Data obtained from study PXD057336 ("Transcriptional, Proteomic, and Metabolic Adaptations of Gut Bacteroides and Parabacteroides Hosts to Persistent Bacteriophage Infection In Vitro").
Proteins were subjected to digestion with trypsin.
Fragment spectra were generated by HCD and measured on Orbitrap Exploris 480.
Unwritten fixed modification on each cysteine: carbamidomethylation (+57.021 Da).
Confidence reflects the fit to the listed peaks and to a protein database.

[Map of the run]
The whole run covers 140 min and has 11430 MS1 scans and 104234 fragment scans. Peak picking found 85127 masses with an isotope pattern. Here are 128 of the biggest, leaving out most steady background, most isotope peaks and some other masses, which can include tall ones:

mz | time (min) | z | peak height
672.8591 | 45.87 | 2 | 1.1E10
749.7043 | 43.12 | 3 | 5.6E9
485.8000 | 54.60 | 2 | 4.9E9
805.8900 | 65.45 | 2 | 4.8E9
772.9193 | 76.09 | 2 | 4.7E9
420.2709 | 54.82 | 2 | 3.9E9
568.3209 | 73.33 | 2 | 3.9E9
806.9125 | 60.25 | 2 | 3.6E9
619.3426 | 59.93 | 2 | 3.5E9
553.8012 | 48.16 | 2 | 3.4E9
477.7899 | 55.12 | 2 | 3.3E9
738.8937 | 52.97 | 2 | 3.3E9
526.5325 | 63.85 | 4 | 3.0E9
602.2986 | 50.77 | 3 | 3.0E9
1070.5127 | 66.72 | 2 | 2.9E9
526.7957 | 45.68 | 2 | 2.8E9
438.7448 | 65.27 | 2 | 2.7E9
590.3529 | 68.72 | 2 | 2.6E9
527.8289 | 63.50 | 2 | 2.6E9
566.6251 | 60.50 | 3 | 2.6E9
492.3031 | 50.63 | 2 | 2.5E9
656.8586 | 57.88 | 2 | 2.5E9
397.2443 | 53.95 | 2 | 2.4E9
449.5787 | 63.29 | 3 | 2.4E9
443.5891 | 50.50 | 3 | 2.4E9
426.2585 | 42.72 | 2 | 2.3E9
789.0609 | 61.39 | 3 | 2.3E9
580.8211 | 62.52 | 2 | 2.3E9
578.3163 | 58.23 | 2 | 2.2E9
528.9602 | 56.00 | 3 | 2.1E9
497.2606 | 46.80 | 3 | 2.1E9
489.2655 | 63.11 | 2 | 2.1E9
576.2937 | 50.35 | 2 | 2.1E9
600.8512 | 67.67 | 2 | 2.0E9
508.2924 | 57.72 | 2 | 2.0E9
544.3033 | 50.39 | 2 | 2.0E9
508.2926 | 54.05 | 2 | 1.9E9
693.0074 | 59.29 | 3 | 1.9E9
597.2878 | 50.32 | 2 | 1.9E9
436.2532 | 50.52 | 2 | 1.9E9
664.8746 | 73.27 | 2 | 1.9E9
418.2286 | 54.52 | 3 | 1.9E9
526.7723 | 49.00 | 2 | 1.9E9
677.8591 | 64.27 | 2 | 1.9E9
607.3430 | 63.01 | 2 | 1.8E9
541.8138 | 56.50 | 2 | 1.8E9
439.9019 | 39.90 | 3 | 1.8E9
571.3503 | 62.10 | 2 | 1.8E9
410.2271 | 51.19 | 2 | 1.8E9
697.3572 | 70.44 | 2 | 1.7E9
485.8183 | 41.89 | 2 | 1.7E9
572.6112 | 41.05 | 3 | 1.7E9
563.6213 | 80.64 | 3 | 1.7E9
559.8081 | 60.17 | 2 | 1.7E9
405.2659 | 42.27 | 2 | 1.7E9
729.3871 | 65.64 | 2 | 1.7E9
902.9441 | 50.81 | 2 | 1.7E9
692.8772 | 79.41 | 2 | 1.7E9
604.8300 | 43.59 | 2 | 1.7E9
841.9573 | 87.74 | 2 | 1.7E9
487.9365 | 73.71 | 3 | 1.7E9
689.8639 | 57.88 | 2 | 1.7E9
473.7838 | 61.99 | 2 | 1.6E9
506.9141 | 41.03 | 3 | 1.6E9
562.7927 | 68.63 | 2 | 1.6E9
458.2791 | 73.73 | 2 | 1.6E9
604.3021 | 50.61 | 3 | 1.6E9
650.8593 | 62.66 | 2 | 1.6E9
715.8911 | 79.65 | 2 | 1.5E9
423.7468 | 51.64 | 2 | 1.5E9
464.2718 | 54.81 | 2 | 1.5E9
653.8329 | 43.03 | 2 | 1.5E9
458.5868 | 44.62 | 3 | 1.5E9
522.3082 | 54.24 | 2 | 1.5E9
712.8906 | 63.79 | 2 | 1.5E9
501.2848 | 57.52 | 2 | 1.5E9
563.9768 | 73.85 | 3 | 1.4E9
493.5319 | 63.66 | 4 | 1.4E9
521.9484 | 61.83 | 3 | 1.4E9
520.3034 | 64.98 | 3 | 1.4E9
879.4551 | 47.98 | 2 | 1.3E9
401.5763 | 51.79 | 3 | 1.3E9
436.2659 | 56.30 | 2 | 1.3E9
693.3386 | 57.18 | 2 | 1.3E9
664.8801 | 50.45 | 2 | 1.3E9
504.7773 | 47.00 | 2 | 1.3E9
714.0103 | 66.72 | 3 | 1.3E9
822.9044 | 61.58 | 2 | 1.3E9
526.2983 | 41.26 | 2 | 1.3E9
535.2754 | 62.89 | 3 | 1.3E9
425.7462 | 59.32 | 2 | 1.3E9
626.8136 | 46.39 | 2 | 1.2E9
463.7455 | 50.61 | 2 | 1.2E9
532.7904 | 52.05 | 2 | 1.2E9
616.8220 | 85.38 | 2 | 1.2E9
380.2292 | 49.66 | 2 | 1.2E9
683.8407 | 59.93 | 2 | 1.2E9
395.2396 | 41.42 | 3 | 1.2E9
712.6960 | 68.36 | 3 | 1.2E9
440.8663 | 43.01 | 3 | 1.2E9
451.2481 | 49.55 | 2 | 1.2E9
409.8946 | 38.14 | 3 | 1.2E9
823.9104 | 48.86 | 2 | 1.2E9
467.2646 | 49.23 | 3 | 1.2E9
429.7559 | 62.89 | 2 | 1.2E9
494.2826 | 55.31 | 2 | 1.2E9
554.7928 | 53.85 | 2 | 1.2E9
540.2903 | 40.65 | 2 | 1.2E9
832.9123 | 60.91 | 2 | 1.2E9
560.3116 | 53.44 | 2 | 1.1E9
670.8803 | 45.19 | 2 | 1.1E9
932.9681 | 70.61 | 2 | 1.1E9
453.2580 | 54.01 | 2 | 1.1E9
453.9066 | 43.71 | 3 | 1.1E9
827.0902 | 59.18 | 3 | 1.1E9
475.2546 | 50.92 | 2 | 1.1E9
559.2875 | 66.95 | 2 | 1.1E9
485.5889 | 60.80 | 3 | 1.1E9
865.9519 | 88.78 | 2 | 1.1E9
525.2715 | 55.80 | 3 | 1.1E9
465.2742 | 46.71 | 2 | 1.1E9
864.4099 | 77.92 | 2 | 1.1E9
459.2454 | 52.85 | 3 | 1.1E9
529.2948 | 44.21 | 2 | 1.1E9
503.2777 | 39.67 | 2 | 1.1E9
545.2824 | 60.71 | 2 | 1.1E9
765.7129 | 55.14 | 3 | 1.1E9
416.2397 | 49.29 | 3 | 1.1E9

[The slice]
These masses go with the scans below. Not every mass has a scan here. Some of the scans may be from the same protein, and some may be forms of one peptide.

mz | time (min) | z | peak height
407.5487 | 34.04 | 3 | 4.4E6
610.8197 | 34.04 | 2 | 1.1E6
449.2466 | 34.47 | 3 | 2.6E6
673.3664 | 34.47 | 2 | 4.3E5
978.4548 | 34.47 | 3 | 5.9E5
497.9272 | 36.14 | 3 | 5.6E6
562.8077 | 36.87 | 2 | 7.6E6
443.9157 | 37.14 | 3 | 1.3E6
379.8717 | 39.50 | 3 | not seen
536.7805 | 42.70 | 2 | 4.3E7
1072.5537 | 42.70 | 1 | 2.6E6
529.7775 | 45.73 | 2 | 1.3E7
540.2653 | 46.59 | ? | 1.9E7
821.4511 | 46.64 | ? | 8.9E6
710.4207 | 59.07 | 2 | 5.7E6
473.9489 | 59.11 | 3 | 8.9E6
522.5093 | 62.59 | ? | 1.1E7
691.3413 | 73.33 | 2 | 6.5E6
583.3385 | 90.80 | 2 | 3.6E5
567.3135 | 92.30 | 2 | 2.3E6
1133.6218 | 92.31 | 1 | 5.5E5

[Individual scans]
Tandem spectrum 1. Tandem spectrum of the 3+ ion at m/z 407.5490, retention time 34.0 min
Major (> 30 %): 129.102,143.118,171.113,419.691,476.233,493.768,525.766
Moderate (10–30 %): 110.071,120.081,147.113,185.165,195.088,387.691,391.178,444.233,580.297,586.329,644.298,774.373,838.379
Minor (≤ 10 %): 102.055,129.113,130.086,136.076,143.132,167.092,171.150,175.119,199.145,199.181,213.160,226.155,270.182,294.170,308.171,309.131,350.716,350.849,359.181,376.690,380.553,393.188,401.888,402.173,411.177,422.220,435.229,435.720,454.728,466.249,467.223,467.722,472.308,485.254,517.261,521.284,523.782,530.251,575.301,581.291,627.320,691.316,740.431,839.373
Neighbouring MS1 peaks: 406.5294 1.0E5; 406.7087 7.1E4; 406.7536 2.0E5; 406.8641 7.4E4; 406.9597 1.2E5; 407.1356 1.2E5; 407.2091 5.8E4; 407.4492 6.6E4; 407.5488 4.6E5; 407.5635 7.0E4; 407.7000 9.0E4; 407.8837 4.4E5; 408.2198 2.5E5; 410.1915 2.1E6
Leading candidate: AVVIGHNHAM[Oxidation]R (firm)
From: UDP-N-acetylglucosamine 1-carboxyvinyltransferase (murA, A0A3E4KQD1, Bacteroides intestinalis)
Matched peaks:
110.071 imm(H)
129.113 imm(R)
143.118 a2
167.092 int. GH-CO
171.113 b2
171.150 int. VV-CO
175.119 y1
185.165 int. VI-CO
195.088 int. GH
199.145 int. VV
213.160 int. VI
270.182 b3
308.171 int. IGH
309.131 int. GHN
350.849 y9³⁺
359.181 y6-CH4SO²⁺
387.691 y7-CH4SO²⁺
391.178 y6²⁺
393.188 y3
411.177 y7-NH3²⁺
419.691 y7²⁺
444.233 y8-CH4SO²⁺
466.249 y4-CH4SO
467.722 y8-NH3²⁺
476.233 y8²⁺
493.768 y9-CH4SO²⁺
517.261 y9-NH3²⁺
525.766 y9²⁺
530.251 y4
575.301 y10²⁺
580.297 y5-CH4SO
644.298 y5
774.373 y7-CH4SO
838.379 y7

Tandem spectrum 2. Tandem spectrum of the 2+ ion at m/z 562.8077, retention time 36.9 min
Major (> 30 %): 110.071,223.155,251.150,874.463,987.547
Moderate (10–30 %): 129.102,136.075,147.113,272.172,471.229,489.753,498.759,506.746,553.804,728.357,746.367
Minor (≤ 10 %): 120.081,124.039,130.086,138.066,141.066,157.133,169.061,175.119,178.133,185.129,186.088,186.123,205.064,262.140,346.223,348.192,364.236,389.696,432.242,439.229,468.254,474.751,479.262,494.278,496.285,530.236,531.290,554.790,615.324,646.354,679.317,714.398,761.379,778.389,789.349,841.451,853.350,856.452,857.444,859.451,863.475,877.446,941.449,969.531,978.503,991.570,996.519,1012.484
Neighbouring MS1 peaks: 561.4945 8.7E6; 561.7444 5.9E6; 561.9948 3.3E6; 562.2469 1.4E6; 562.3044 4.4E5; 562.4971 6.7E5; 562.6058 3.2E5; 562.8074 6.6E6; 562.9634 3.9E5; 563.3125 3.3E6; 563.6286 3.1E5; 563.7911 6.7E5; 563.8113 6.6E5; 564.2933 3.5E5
Leading candidate: HIIDRVEDK (firm)
From: Probable endonuclease 4 (nfo, A0AAQ0LQH1, Bacteroides intestinalis)
Matched peaks:
110.071 imm(H)
129.102 y1-H2O
130.086 y1-NH3
147.113 y1
223.155 a2
251.150 b2
262.140 y2
346.223 b3-H2O
364.236 b3
432.242 b7²⁺
479.262 b4
489.753 b8²⁺
494.278 y8²⁺
553.804 prec-H2O²⁺
646.354 y5
761.379 y6
856.452 y7-H2O
857.444 y7-NH3
863.475 b7
874.463 y7
969.531 y8-H2O
978.503 b8
987.547 y8
Apparently also in the isolation window: IAYVNKM[Oxidation]DR (2+), giving y1 175.119, b2 185.129, b3 348.192, y5 679.317, y6 778.389, y7 941.449, y8 1012.484

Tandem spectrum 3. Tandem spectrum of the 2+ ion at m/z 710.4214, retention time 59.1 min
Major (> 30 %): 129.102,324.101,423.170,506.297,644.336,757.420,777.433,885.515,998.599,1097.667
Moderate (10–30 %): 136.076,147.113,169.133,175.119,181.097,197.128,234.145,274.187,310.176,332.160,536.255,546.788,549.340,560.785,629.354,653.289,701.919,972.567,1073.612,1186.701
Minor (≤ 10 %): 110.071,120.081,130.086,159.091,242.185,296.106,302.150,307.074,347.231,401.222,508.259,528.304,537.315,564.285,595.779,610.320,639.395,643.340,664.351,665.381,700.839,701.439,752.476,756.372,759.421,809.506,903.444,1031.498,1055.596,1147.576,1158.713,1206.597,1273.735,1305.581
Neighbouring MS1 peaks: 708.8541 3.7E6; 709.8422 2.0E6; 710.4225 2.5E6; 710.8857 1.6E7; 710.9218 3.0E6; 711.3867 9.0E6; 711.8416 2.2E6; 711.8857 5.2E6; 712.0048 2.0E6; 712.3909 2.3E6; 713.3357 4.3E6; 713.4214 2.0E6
Leading candidate: LRQLQLGYTLSK (firm)
From: TonB-dependent receptor (DWZ95_21080, A0A415MXN0, Bacteroides intestinalis)
Matched peaks:
129.102 y1-H2O
130.086 y1-NH3
136.076 imm(Y)
147.113 y1
234.145 y2
347.231 y3
528.304 b9-H2O²⁺
537.315 b9²⁺
639.395 b5
701.919 prec-NH3²⁺
752.476 b6
809.506 b7
972.567 b8
1055.596 b9-H2O
1073.612 b9
1186.701 b10
1273.735 b11
Apparently also in the isolation window: YCVIKLPSGEVR (2+), giving y1 175.119, y2 274.187, b2 324.101, b3 423.170, b4 536.255, y6 644.336, b5 664.351, y7 757.420, b6 777.433, y8 885.515, y9 998.599, y10 1097.667

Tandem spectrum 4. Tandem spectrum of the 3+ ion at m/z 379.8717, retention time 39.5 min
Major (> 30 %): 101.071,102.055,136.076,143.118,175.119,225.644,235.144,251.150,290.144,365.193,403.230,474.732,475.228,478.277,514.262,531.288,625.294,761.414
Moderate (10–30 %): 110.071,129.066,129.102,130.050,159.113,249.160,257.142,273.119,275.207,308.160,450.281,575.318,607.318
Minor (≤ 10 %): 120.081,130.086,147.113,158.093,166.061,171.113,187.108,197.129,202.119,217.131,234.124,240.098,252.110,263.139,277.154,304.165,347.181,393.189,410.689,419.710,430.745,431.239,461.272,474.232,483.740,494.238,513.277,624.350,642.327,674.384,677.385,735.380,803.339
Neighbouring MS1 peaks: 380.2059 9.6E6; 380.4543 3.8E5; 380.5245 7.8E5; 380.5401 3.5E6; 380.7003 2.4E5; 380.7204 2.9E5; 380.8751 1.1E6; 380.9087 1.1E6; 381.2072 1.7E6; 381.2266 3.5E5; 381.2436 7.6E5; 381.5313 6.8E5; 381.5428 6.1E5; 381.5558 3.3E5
Leading candidate: IHNIEQIDR (firm)
From: UDP-N-acetylglucosamine 1-carboxyvinyltransferase (murA, A0A3E4KQD1, Bacteroides intestinalis)
Matched peaks:
101.071 imm(Q)
102.055 imm(E)
110.071 imm(H)
158.093 y1-NH3
175.119 y1
202.119 y3²⁺
251.150 b2
252.110 int. HN
257.142 y4-H2O²⁺
273.119 y2-NH3
290.144 y2
304.165 b5²⁺
347.181 b3-H2O
365.193 b3
403.230 y3
450.281 a4
478.277 b4
494.238 int. HNIE
513.277 y4-H2O
514.262 y4-NH3
531.288 y4
607.318 b5
735.380 b6

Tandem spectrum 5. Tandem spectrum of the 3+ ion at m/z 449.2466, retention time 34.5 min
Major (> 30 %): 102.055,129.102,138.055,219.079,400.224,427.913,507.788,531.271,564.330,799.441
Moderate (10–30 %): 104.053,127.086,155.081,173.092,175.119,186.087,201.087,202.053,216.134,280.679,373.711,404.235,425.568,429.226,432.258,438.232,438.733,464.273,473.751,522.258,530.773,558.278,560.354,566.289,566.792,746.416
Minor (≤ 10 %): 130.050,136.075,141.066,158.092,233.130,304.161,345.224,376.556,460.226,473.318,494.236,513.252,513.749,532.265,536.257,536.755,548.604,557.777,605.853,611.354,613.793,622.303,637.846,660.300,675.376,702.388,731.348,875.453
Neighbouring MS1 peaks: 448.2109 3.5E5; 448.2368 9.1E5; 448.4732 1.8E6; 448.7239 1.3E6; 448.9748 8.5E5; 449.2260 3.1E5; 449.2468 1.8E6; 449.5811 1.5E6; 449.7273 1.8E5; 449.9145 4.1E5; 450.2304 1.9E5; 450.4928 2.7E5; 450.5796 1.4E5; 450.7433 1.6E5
Leading candidate: AM[Oxidation]ISKPGGDKIGR (firm)
From: UDP-N-acetylglucosamine 1-carboxyvinyltransferase (murA, A0A3E4KQD1, Bacteroides intestinalis)
Matched peaks:
104.053 imm(M)
155.081 b2-CH4SO
158.092 y1-NH3
175.119 y1
219.079 b2
345.224 y3
376.556 y11³⁺
400.224 y8²⁺
425.568 y12³⁺
427.913 prec-CH4SO³⁺
464.273 y9²⁺
473.318 y4
507.788 y10²⁺
564.330 y11²⁺
637.846 y12²⁺
702.388 y7
799.441 y8

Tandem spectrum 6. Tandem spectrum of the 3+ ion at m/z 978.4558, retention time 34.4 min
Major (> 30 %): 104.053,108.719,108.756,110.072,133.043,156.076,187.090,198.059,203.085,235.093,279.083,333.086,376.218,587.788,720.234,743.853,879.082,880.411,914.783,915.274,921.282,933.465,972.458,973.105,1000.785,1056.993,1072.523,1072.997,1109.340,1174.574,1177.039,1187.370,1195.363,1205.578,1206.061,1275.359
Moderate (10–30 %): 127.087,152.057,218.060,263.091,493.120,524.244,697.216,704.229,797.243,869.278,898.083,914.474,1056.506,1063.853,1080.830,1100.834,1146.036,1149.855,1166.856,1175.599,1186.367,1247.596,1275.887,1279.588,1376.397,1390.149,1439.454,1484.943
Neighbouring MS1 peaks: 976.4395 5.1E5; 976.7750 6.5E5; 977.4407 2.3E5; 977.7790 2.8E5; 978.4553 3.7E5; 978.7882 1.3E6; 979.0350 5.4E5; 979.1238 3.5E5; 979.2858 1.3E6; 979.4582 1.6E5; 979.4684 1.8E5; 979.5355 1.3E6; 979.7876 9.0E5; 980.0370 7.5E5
Leading candidate: not identified

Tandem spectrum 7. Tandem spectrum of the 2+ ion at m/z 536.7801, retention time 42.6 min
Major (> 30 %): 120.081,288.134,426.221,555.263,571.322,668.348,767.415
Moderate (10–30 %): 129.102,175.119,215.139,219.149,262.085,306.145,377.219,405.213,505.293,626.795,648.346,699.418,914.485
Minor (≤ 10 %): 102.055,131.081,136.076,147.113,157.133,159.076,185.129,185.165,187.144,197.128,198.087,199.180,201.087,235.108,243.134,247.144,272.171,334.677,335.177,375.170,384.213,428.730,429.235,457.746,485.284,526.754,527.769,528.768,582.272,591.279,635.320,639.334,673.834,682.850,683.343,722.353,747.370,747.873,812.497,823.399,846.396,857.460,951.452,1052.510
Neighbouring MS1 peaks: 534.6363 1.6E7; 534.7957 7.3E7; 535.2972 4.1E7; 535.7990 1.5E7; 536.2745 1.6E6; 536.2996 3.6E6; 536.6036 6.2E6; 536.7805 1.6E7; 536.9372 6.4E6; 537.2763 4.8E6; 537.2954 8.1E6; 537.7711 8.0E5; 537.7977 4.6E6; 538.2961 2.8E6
Leading candidate: ASFVIEGGHR (firm)
From: UDP-N-acetylglucosamine 1-carboxyvinyltransferase (murA, A0A3E4KQD1, Bacteroides intestinalis)
Matched peaks:
102.055 imm(E)
120.081 imm(F)
131.081 a2
159.076 b2
175.119 y1
215.139 int. IE-CO
219.149 int. FV-CO
235.108 int. SF
243.134 int. IE
247.144 int. FV
288.134 b3-H2O
306.145 b3
334.677 y6²⁺
377.219 a4
384.213 y7²⁺
405.213 b4
426.221 y4
457.746 y8²⁺
527.769 prec-H2O²⁺
555.263 y5
668.348 y6
767.415 y7
914.485 y8
Apparently also in the isolation window: M[Oxidation]NIKPLADR (2+), giving b2 262.085, b3 375.170, y5 571.322, y6 699.418, y7 812.497

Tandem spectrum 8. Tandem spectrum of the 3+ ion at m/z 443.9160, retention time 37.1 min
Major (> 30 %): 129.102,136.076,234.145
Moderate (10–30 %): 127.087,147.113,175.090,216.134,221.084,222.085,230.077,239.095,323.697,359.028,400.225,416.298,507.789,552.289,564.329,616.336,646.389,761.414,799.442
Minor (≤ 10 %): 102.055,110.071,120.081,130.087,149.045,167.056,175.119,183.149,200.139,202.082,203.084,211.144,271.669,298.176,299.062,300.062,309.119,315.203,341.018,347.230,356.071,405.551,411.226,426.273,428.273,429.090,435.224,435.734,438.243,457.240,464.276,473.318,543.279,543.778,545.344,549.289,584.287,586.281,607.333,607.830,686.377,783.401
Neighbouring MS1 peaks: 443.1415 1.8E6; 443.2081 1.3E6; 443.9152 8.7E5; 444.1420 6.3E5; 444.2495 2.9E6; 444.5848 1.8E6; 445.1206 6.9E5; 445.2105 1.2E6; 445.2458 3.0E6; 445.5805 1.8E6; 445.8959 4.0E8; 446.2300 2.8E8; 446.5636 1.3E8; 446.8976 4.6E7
Relative to scan 5, the neutral mass is about 15.99 Da lighter. Shared peaks include scan 5's y1, y4, y8, y8²⁺, y9²⁺, y10²⁺ and y11²⁺. Moved by the same mass: scan 5's b2 to 203.084.
Leading candidate: AMISKPGGDKIGR (good)
From: UDP-N-acetylglucosamine 1-carboxyvinyltransferase (murA, A0A3E4KQD1, Bacteroides intestinalis)
Matched peaks:
175.090 a2
175.119 y1
203.084 b2
400.225 y8²⁺
438.243 prec-NH3³⁺
464.276 y9²⁺
473.318 y4
507.789 y10²⁺
564.329 y11²⁺
799.442 y8

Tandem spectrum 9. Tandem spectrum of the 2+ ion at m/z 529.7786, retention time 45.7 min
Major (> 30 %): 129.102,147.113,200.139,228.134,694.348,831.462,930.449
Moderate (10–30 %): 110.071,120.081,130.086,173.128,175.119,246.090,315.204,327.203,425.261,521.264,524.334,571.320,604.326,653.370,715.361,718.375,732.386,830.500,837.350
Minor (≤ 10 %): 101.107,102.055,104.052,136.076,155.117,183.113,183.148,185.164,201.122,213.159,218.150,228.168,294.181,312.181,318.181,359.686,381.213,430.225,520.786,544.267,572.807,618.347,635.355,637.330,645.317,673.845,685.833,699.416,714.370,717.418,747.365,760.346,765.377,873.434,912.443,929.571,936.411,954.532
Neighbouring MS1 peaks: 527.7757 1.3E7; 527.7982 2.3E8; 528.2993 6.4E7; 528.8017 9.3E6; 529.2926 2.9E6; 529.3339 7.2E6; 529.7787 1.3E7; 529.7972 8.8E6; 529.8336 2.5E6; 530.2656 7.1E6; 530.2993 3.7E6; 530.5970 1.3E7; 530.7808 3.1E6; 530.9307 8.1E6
Leading candidate: KGLDTYSFK (firm)
From: UDP-N-acetylglucosamine 1-carboxyvinyltransferase (murA, A0A3E4KQD1, Bacteroides intestinalis)
Matched peaks:
101.107 a1
120.081 imm(F)
129.102 y1-H2O
130.086 y1-NH3
136.076 imm(Y)
147.113 y1
294.181 y2
381.213 y3
521.264 prec-NH3²⁺
544.267 y4
645.317 y5
747.365 b7-H2O
760.346 y6
765.377 b7
873.434 y7
912.443 b8
930.449 y8
Apparently also in the isolation window: NQHGIDDGVEVLHR (3+), giving y1 175.119, y3 425.261, y5 653.370, b8 837.350, b9 936.411

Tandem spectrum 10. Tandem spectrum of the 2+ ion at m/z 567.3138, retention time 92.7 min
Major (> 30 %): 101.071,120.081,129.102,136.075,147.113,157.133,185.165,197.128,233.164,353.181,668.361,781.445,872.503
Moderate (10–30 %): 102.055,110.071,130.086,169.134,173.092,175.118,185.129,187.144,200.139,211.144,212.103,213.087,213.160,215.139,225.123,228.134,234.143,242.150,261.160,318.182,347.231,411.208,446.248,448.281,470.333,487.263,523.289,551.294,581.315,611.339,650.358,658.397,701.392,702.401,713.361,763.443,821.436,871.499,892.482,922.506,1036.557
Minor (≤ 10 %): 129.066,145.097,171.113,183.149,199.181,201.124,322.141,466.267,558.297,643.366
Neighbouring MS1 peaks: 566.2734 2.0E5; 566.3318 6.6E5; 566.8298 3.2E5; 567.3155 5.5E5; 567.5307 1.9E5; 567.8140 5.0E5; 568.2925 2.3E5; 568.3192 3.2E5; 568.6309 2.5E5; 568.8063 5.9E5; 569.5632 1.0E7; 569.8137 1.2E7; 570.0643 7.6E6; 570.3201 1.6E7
Relative to scan 3, the neutral mass is about 286.22 Da lighter. The peaks in common include scan 3's y1, y2 and y3. Moved by the same mass: that scan's b5 to 353.181 (b3 here), b6 to 466.267 (b4 here), b7 to 523.289 (b5 here).
Leading candidate: [Gln->pyro-Glu]-QLQLGYTLSK (firm)
From: TonB-dependent receptor (DWZ95_21080, A0A415MXN0, Bacteroides intestinalis)
Matched peaks:
101.071 imm(Q)
129.102 y1-H2O
130.086 y1-NH3
136.075 imm(Y)
147.113 y1
197.128 a2
225.123 b2
234.143 y2
322.141 int. GYT
347.231 y3
353.181 b3
446.248 y8-H2O²⁺
448.281 y4
466.267 b4
523.289 b5
611.339 y5
668.361 y6
781.445 y7
892.482 y8-NH3
Apparently also in the isolation window: FLGLTIPTNR (2+), giving y1 175.118, b2 261.160, b3 318.182, y4 487.263, y6 701.392, y8 871.499

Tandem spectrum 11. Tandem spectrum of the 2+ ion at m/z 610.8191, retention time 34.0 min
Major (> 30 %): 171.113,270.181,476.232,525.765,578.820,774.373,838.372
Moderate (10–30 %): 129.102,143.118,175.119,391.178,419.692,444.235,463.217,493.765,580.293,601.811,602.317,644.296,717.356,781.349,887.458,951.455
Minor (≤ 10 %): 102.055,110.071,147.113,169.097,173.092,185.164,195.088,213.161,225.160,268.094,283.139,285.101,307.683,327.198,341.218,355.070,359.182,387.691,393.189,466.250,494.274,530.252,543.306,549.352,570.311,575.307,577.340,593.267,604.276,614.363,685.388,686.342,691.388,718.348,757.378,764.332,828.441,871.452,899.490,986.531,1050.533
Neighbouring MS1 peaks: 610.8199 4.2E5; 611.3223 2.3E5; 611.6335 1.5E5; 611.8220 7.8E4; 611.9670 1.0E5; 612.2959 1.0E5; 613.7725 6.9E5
Same neutral mass as scan 1, in a different charge state and at about the same time. Recurring here: scan 1's y4, y5, y6²⁺, y7, y7²⁺, y8²⁺, y9²⁺ and y10²⁺.
Leading candidate: AVVIGHNHAM[Oxidation]R (firm)
From: UDP-N-acetylglucosamine 1-carboxyvinyltransferase (murA, A0A3E4KQD1, Bacteroides intestinalis)
Matched peaks:
110.071 imm(H)
143.118 a2
171.113 b2
175.119 y1
185.164 int. VI-CO
195.088 int. GH
213.161 int. VI
270.181 b3
359.182 y6-CH4SO²⁺
387.691 y7-CH4SO²⁺
391.178 y6²⁺
393.189 y3
419.692 y7²⁺
444.235 y8-CH4SO²⁺
466.250 y4-CH4SO
476.232 y8²⁺
493.765 y9-CH4SO²⁺
525.765 y9²⁺
530.252 y4
549.352 a6
575.307 y10²⁺
577.340 b6
578.820 prec-CH4SO²⁺
580.293 y5-CH4SO
601.811 prec-H2O²⁺
602.317 prec-NH3²⁺
644.296 y5
691.388 b7
717.356 y6-CH4SO
764.332 y6-NH3
774.373 y7-CH4SO
781.349 y6
828.441 b8
838.372 y7
887.458 y8-CH4SO
899.490 b9
951.455 y8
986.531 y9-CH4SO
1050.533 y9

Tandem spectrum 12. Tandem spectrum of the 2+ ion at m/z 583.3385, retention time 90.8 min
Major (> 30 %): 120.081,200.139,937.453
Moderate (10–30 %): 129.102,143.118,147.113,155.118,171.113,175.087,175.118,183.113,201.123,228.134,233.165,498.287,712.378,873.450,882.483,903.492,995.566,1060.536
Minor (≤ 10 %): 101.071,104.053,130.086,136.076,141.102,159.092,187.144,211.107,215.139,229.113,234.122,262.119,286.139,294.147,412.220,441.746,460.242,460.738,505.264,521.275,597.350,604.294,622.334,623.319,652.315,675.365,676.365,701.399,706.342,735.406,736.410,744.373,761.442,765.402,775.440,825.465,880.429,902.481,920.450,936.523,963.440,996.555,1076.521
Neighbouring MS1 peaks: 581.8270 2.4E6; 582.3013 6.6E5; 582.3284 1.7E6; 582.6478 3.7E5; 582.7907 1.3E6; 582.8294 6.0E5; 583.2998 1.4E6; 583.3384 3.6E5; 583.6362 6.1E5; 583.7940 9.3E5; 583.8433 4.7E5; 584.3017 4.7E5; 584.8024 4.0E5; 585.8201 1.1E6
Leading candidate: GLLGIDFFKR (firm)
From: Probable endonuclease 4 (nfo, A0AAQ0LQH1, Bacteroides intestinalis)
Matched peaks:
120.081 imm(F)
143.118 a2
171.113 b2
175.118 y1
286.139 int. GID
441.746 y7²⁺
498.287 y8²⁺
597.350 y4
712.378 y5
825.465 y6
882.483 y7
995.566 y8
Apparently also in the isolation window: NLGDIMNLM[Oxidation]K (2+), giving y1 147.113, b2 228.134, y2 294.147, y4 521.275, y5 652.315, y6 765.402, y7 880.429, y8 937.453

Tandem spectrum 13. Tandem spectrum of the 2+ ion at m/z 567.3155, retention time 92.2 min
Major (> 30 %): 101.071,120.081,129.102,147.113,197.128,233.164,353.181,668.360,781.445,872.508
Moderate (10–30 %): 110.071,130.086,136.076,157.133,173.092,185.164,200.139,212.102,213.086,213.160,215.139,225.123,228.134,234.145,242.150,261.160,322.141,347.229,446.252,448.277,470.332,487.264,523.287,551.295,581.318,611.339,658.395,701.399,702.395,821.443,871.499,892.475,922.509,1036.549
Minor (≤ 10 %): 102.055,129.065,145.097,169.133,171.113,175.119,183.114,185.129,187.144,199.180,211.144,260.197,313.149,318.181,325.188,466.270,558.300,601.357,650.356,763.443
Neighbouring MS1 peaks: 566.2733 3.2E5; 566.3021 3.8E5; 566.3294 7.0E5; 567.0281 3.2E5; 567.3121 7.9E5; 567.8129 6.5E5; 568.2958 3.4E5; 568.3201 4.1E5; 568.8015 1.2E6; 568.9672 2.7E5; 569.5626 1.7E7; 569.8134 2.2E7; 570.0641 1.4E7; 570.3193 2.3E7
The same precursor as scan 10 and at about the same time. Shared peaks include that scan's b5, y1, y2, y3, y4, y5, y6 and y7.
Leading candidate: [Gln->pyro-Glu]-QLQLGYTLSK (firm)
From: TonB-dependent receptor (DWZ95_21080, A0A415MXN0, Bacteroides intestinalis)
Matched peaks:
101.071 imm(Q)
129.102 y1-H2O
130.086 y1-NH3
136.076 imm(Y)
147.113 y1
171.113 int. LG
187.144 int. TL-CO
197.128 a2
215.139 int. TL
225.123 b2
234.145 y2
242.150 int. LQ
322.141 int. GYT
325.188 a3
347.229 y3
353.181 b3
446.252 y8-H2O²⁺
448.277 y4
466.270 b4
523.287 b5
611.339 y5
650.356 y6-H2O
668.360 y6
781.445 y7
892.475 y8-NH3

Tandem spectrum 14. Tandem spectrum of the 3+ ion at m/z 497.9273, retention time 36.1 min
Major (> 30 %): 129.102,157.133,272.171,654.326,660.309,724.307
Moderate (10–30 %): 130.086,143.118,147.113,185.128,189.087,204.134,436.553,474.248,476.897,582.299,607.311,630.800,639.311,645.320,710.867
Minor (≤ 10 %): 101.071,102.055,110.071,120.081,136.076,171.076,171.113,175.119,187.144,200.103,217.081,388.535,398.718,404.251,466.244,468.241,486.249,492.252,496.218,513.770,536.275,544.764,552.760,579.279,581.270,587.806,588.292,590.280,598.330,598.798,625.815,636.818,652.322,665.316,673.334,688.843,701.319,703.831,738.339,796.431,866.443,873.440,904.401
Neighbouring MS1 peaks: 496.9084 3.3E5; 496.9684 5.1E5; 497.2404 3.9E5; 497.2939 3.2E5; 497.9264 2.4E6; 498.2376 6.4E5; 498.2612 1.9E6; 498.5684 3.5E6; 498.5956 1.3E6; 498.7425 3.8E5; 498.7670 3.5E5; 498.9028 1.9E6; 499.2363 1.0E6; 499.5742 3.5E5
Leading candidate: ALGSHVDRHDSIGK (firm)
From: Probable endonuclease 4 (nfo, A0AAQ0LQH1, Bacteroides intestinalis)
Matched peaks:
110.071 imm(H)
129.102 y1-H2O
130.086 y1-NH3
147.113 y1
157.133 a2
185.128 b2
204.134 y2
404.251 y4
436.553 y12³⁺
466.244 b5
474.248 y13³⁺
492.252 prec-NH3³⁺
513.770 y9²⁺
544.764 b10²⁺
579.279 b11-H2O²⁺
582.299 y10²⁺
625.815 y11²⁺
639.311 y6-NH3
645.320 y12-H2O²⁺
654.326 y12²⁺
673.334 b13²⁺
710.867 y13²⁺

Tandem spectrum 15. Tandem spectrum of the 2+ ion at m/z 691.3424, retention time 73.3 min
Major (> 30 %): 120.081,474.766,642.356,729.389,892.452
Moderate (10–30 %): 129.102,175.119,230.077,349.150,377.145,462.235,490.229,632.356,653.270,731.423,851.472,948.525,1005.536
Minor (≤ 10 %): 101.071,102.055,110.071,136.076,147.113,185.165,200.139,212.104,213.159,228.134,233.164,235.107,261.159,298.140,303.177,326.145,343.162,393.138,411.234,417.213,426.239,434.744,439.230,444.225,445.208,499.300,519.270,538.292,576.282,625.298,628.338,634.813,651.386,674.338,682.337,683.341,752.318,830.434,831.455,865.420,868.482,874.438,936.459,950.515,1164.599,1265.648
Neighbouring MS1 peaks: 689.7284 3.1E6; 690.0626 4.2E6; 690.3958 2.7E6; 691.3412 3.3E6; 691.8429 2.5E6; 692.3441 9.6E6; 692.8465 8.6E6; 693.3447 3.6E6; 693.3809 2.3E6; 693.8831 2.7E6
Leading candidate: GGDFLYSPIEQR (firm)
From: PF03932 family protein CutC (cutC, A0AAQ0RUI1, Bacteroides intestinalis)
Matched peaks:
101.071 imm(Q)
102.055 imm(E)
120.081 imm(F)
136.076 imm(Y)
175.119 y1
230.077 b3
233.164 int. FL-CO
261.159 int. FL
303.177 y2
349.150 a4
377.145 b4
462.235 a5
490.229 b5
642.356 y5
682.337 prec-H2O²⁺
729.389 y6
874.438 y7-H2O
892.452 y7
1005.536 y8
Apparently also in the isolation window: GVPNNIVITSEPPSELHIR (3+), giving y7 851.472, y8 948.525, y10 1164.599, y11 1265.648

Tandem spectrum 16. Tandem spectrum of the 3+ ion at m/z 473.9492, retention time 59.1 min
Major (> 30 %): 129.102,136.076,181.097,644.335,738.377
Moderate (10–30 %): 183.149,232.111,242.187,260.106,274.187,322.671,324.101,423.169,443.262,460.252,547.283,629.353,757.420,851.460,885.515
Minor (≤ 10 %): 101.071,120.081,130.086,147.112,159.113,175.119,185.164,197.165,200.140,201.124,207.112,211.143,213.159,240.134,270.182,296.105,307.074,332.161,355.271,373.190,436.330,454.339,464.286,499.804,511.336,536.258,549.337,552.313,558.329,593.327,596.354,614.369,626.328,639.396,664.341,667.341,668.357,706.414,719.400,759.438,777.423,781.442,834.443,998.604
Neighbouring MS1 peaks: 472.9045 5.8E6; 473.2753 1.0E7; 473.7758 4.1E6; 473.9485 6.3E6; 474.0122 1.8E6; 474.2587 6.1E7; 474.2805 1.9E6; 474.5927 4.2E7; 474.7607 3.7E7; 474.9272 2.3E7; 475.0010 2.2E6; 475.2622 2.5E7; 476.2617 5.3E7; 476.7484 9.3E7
Compared with scan 13, this peptide measures about 286.21 Da heavier. Shared peaks include scan 13's y1, y6 and y7. Shifted by that mass: scan 13's b2 to 511.336 (b4 here), b3 to 639.396 (b5 here).
Leading candidate: LRQLQLGYTLSK (good)
From: TonB-dependent receptor (DWZ95_21080, A0A415MXN0, Bacteroides intestinalis)
Matched peaks:
101.071 imm(Q)
129.102 y1-H2O
130.086 y1-NH3
136.076 imm(Y)
147.112 y1
511.336 b4
593.327 y5-H2O
639.396 b5
668.357 y6
781.442 y7
Apparently also in the isolation window: YCVIKLPSGEVR (3+), giving y1 175.119, y2 274.187, b2 324.101, b3 423.169, y4 460.252, y5 547.283, y6 644.335, y7 757.420, y8 885.515

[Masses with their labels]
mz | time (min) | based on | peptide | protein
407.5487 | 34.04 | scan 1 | AVVIGHNHAM[Oxidation]R | murA
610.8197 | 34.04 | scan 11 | AVVIGHNHAM[Oxidation]R | murA
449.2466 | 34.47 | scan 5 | AM[Oxidation]ISKPGGDKIGR | murA
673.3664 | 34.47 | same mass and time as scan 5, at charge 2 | AM[Oxidation]ISKPGGDKIGR | murA
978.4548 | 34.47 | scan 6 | no label | -
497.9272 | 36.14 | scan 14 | ALGSHVDRHDSIGK | nfo
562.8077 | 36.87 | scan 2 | HIIDRVEDK | nfo
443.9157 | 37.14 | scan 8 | AMISKPGGDKIGR | murA
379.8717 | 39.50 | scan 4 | IHNIEQIDR | murA
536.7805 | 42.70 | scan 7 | ASFVIEGGHR | murA
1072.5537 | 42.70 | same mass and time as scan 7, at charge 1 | ASFVIEGGHR | murA
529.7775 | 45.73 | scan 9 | KGLDTYSFK | murA
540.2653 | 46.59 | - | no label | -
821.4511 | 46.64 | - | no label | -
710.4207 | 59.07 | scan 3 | LRQLQLGYTLSK | TonB-dependent receptor (A0A415MXN0)
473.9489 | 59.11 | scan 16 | LRQLQLGYTLSK | TonB-dependent receptor (A0A415MXN0)
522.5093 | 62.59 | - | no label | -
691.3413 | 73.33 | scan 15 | GGDFLYSPIEQR | cutC
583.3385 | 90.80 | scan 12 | GLLGIDFFKR | nfo
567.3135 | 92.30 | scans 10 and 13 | [Gln->pyro-Glu]-QLQLGYTLSK | TonB-dependent receptor (A0A415MXN0)
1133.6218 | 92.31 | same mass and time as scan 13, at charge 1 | [Gln->pyro-Glu]-QLQLGYTLSK | TonB-dependent receptor (A0A415MXN0)

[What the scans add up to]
- Scans 1, 4, 5, 7, 8, 9 and 11: 5 peptides of UDP-N-acetylglucosamine 1-carboxyvinyltransferase (murA, A0A3E4KQD1, Bacteroides intestinalis). These scans cover residues 2-11, 67-75, 113-125, 367-377 and 407-415 of its 434 residues.
- Scans 2, 12 and 14: 3 peptides of Probable endonuclease 4 (nfo, A0AAQ0LQH1, Bacteroides intestinalis). These scans cover residues 164-172 and 222-245 of its 278 residues.
- Scans 3, 10, 13 and 16: 2 peptides of TonB-dependent receptor (DWZ95_21080, A0A415MXN0, Bacteroides intestinalis). These scans cover residues 969-980 of its 1041 residues.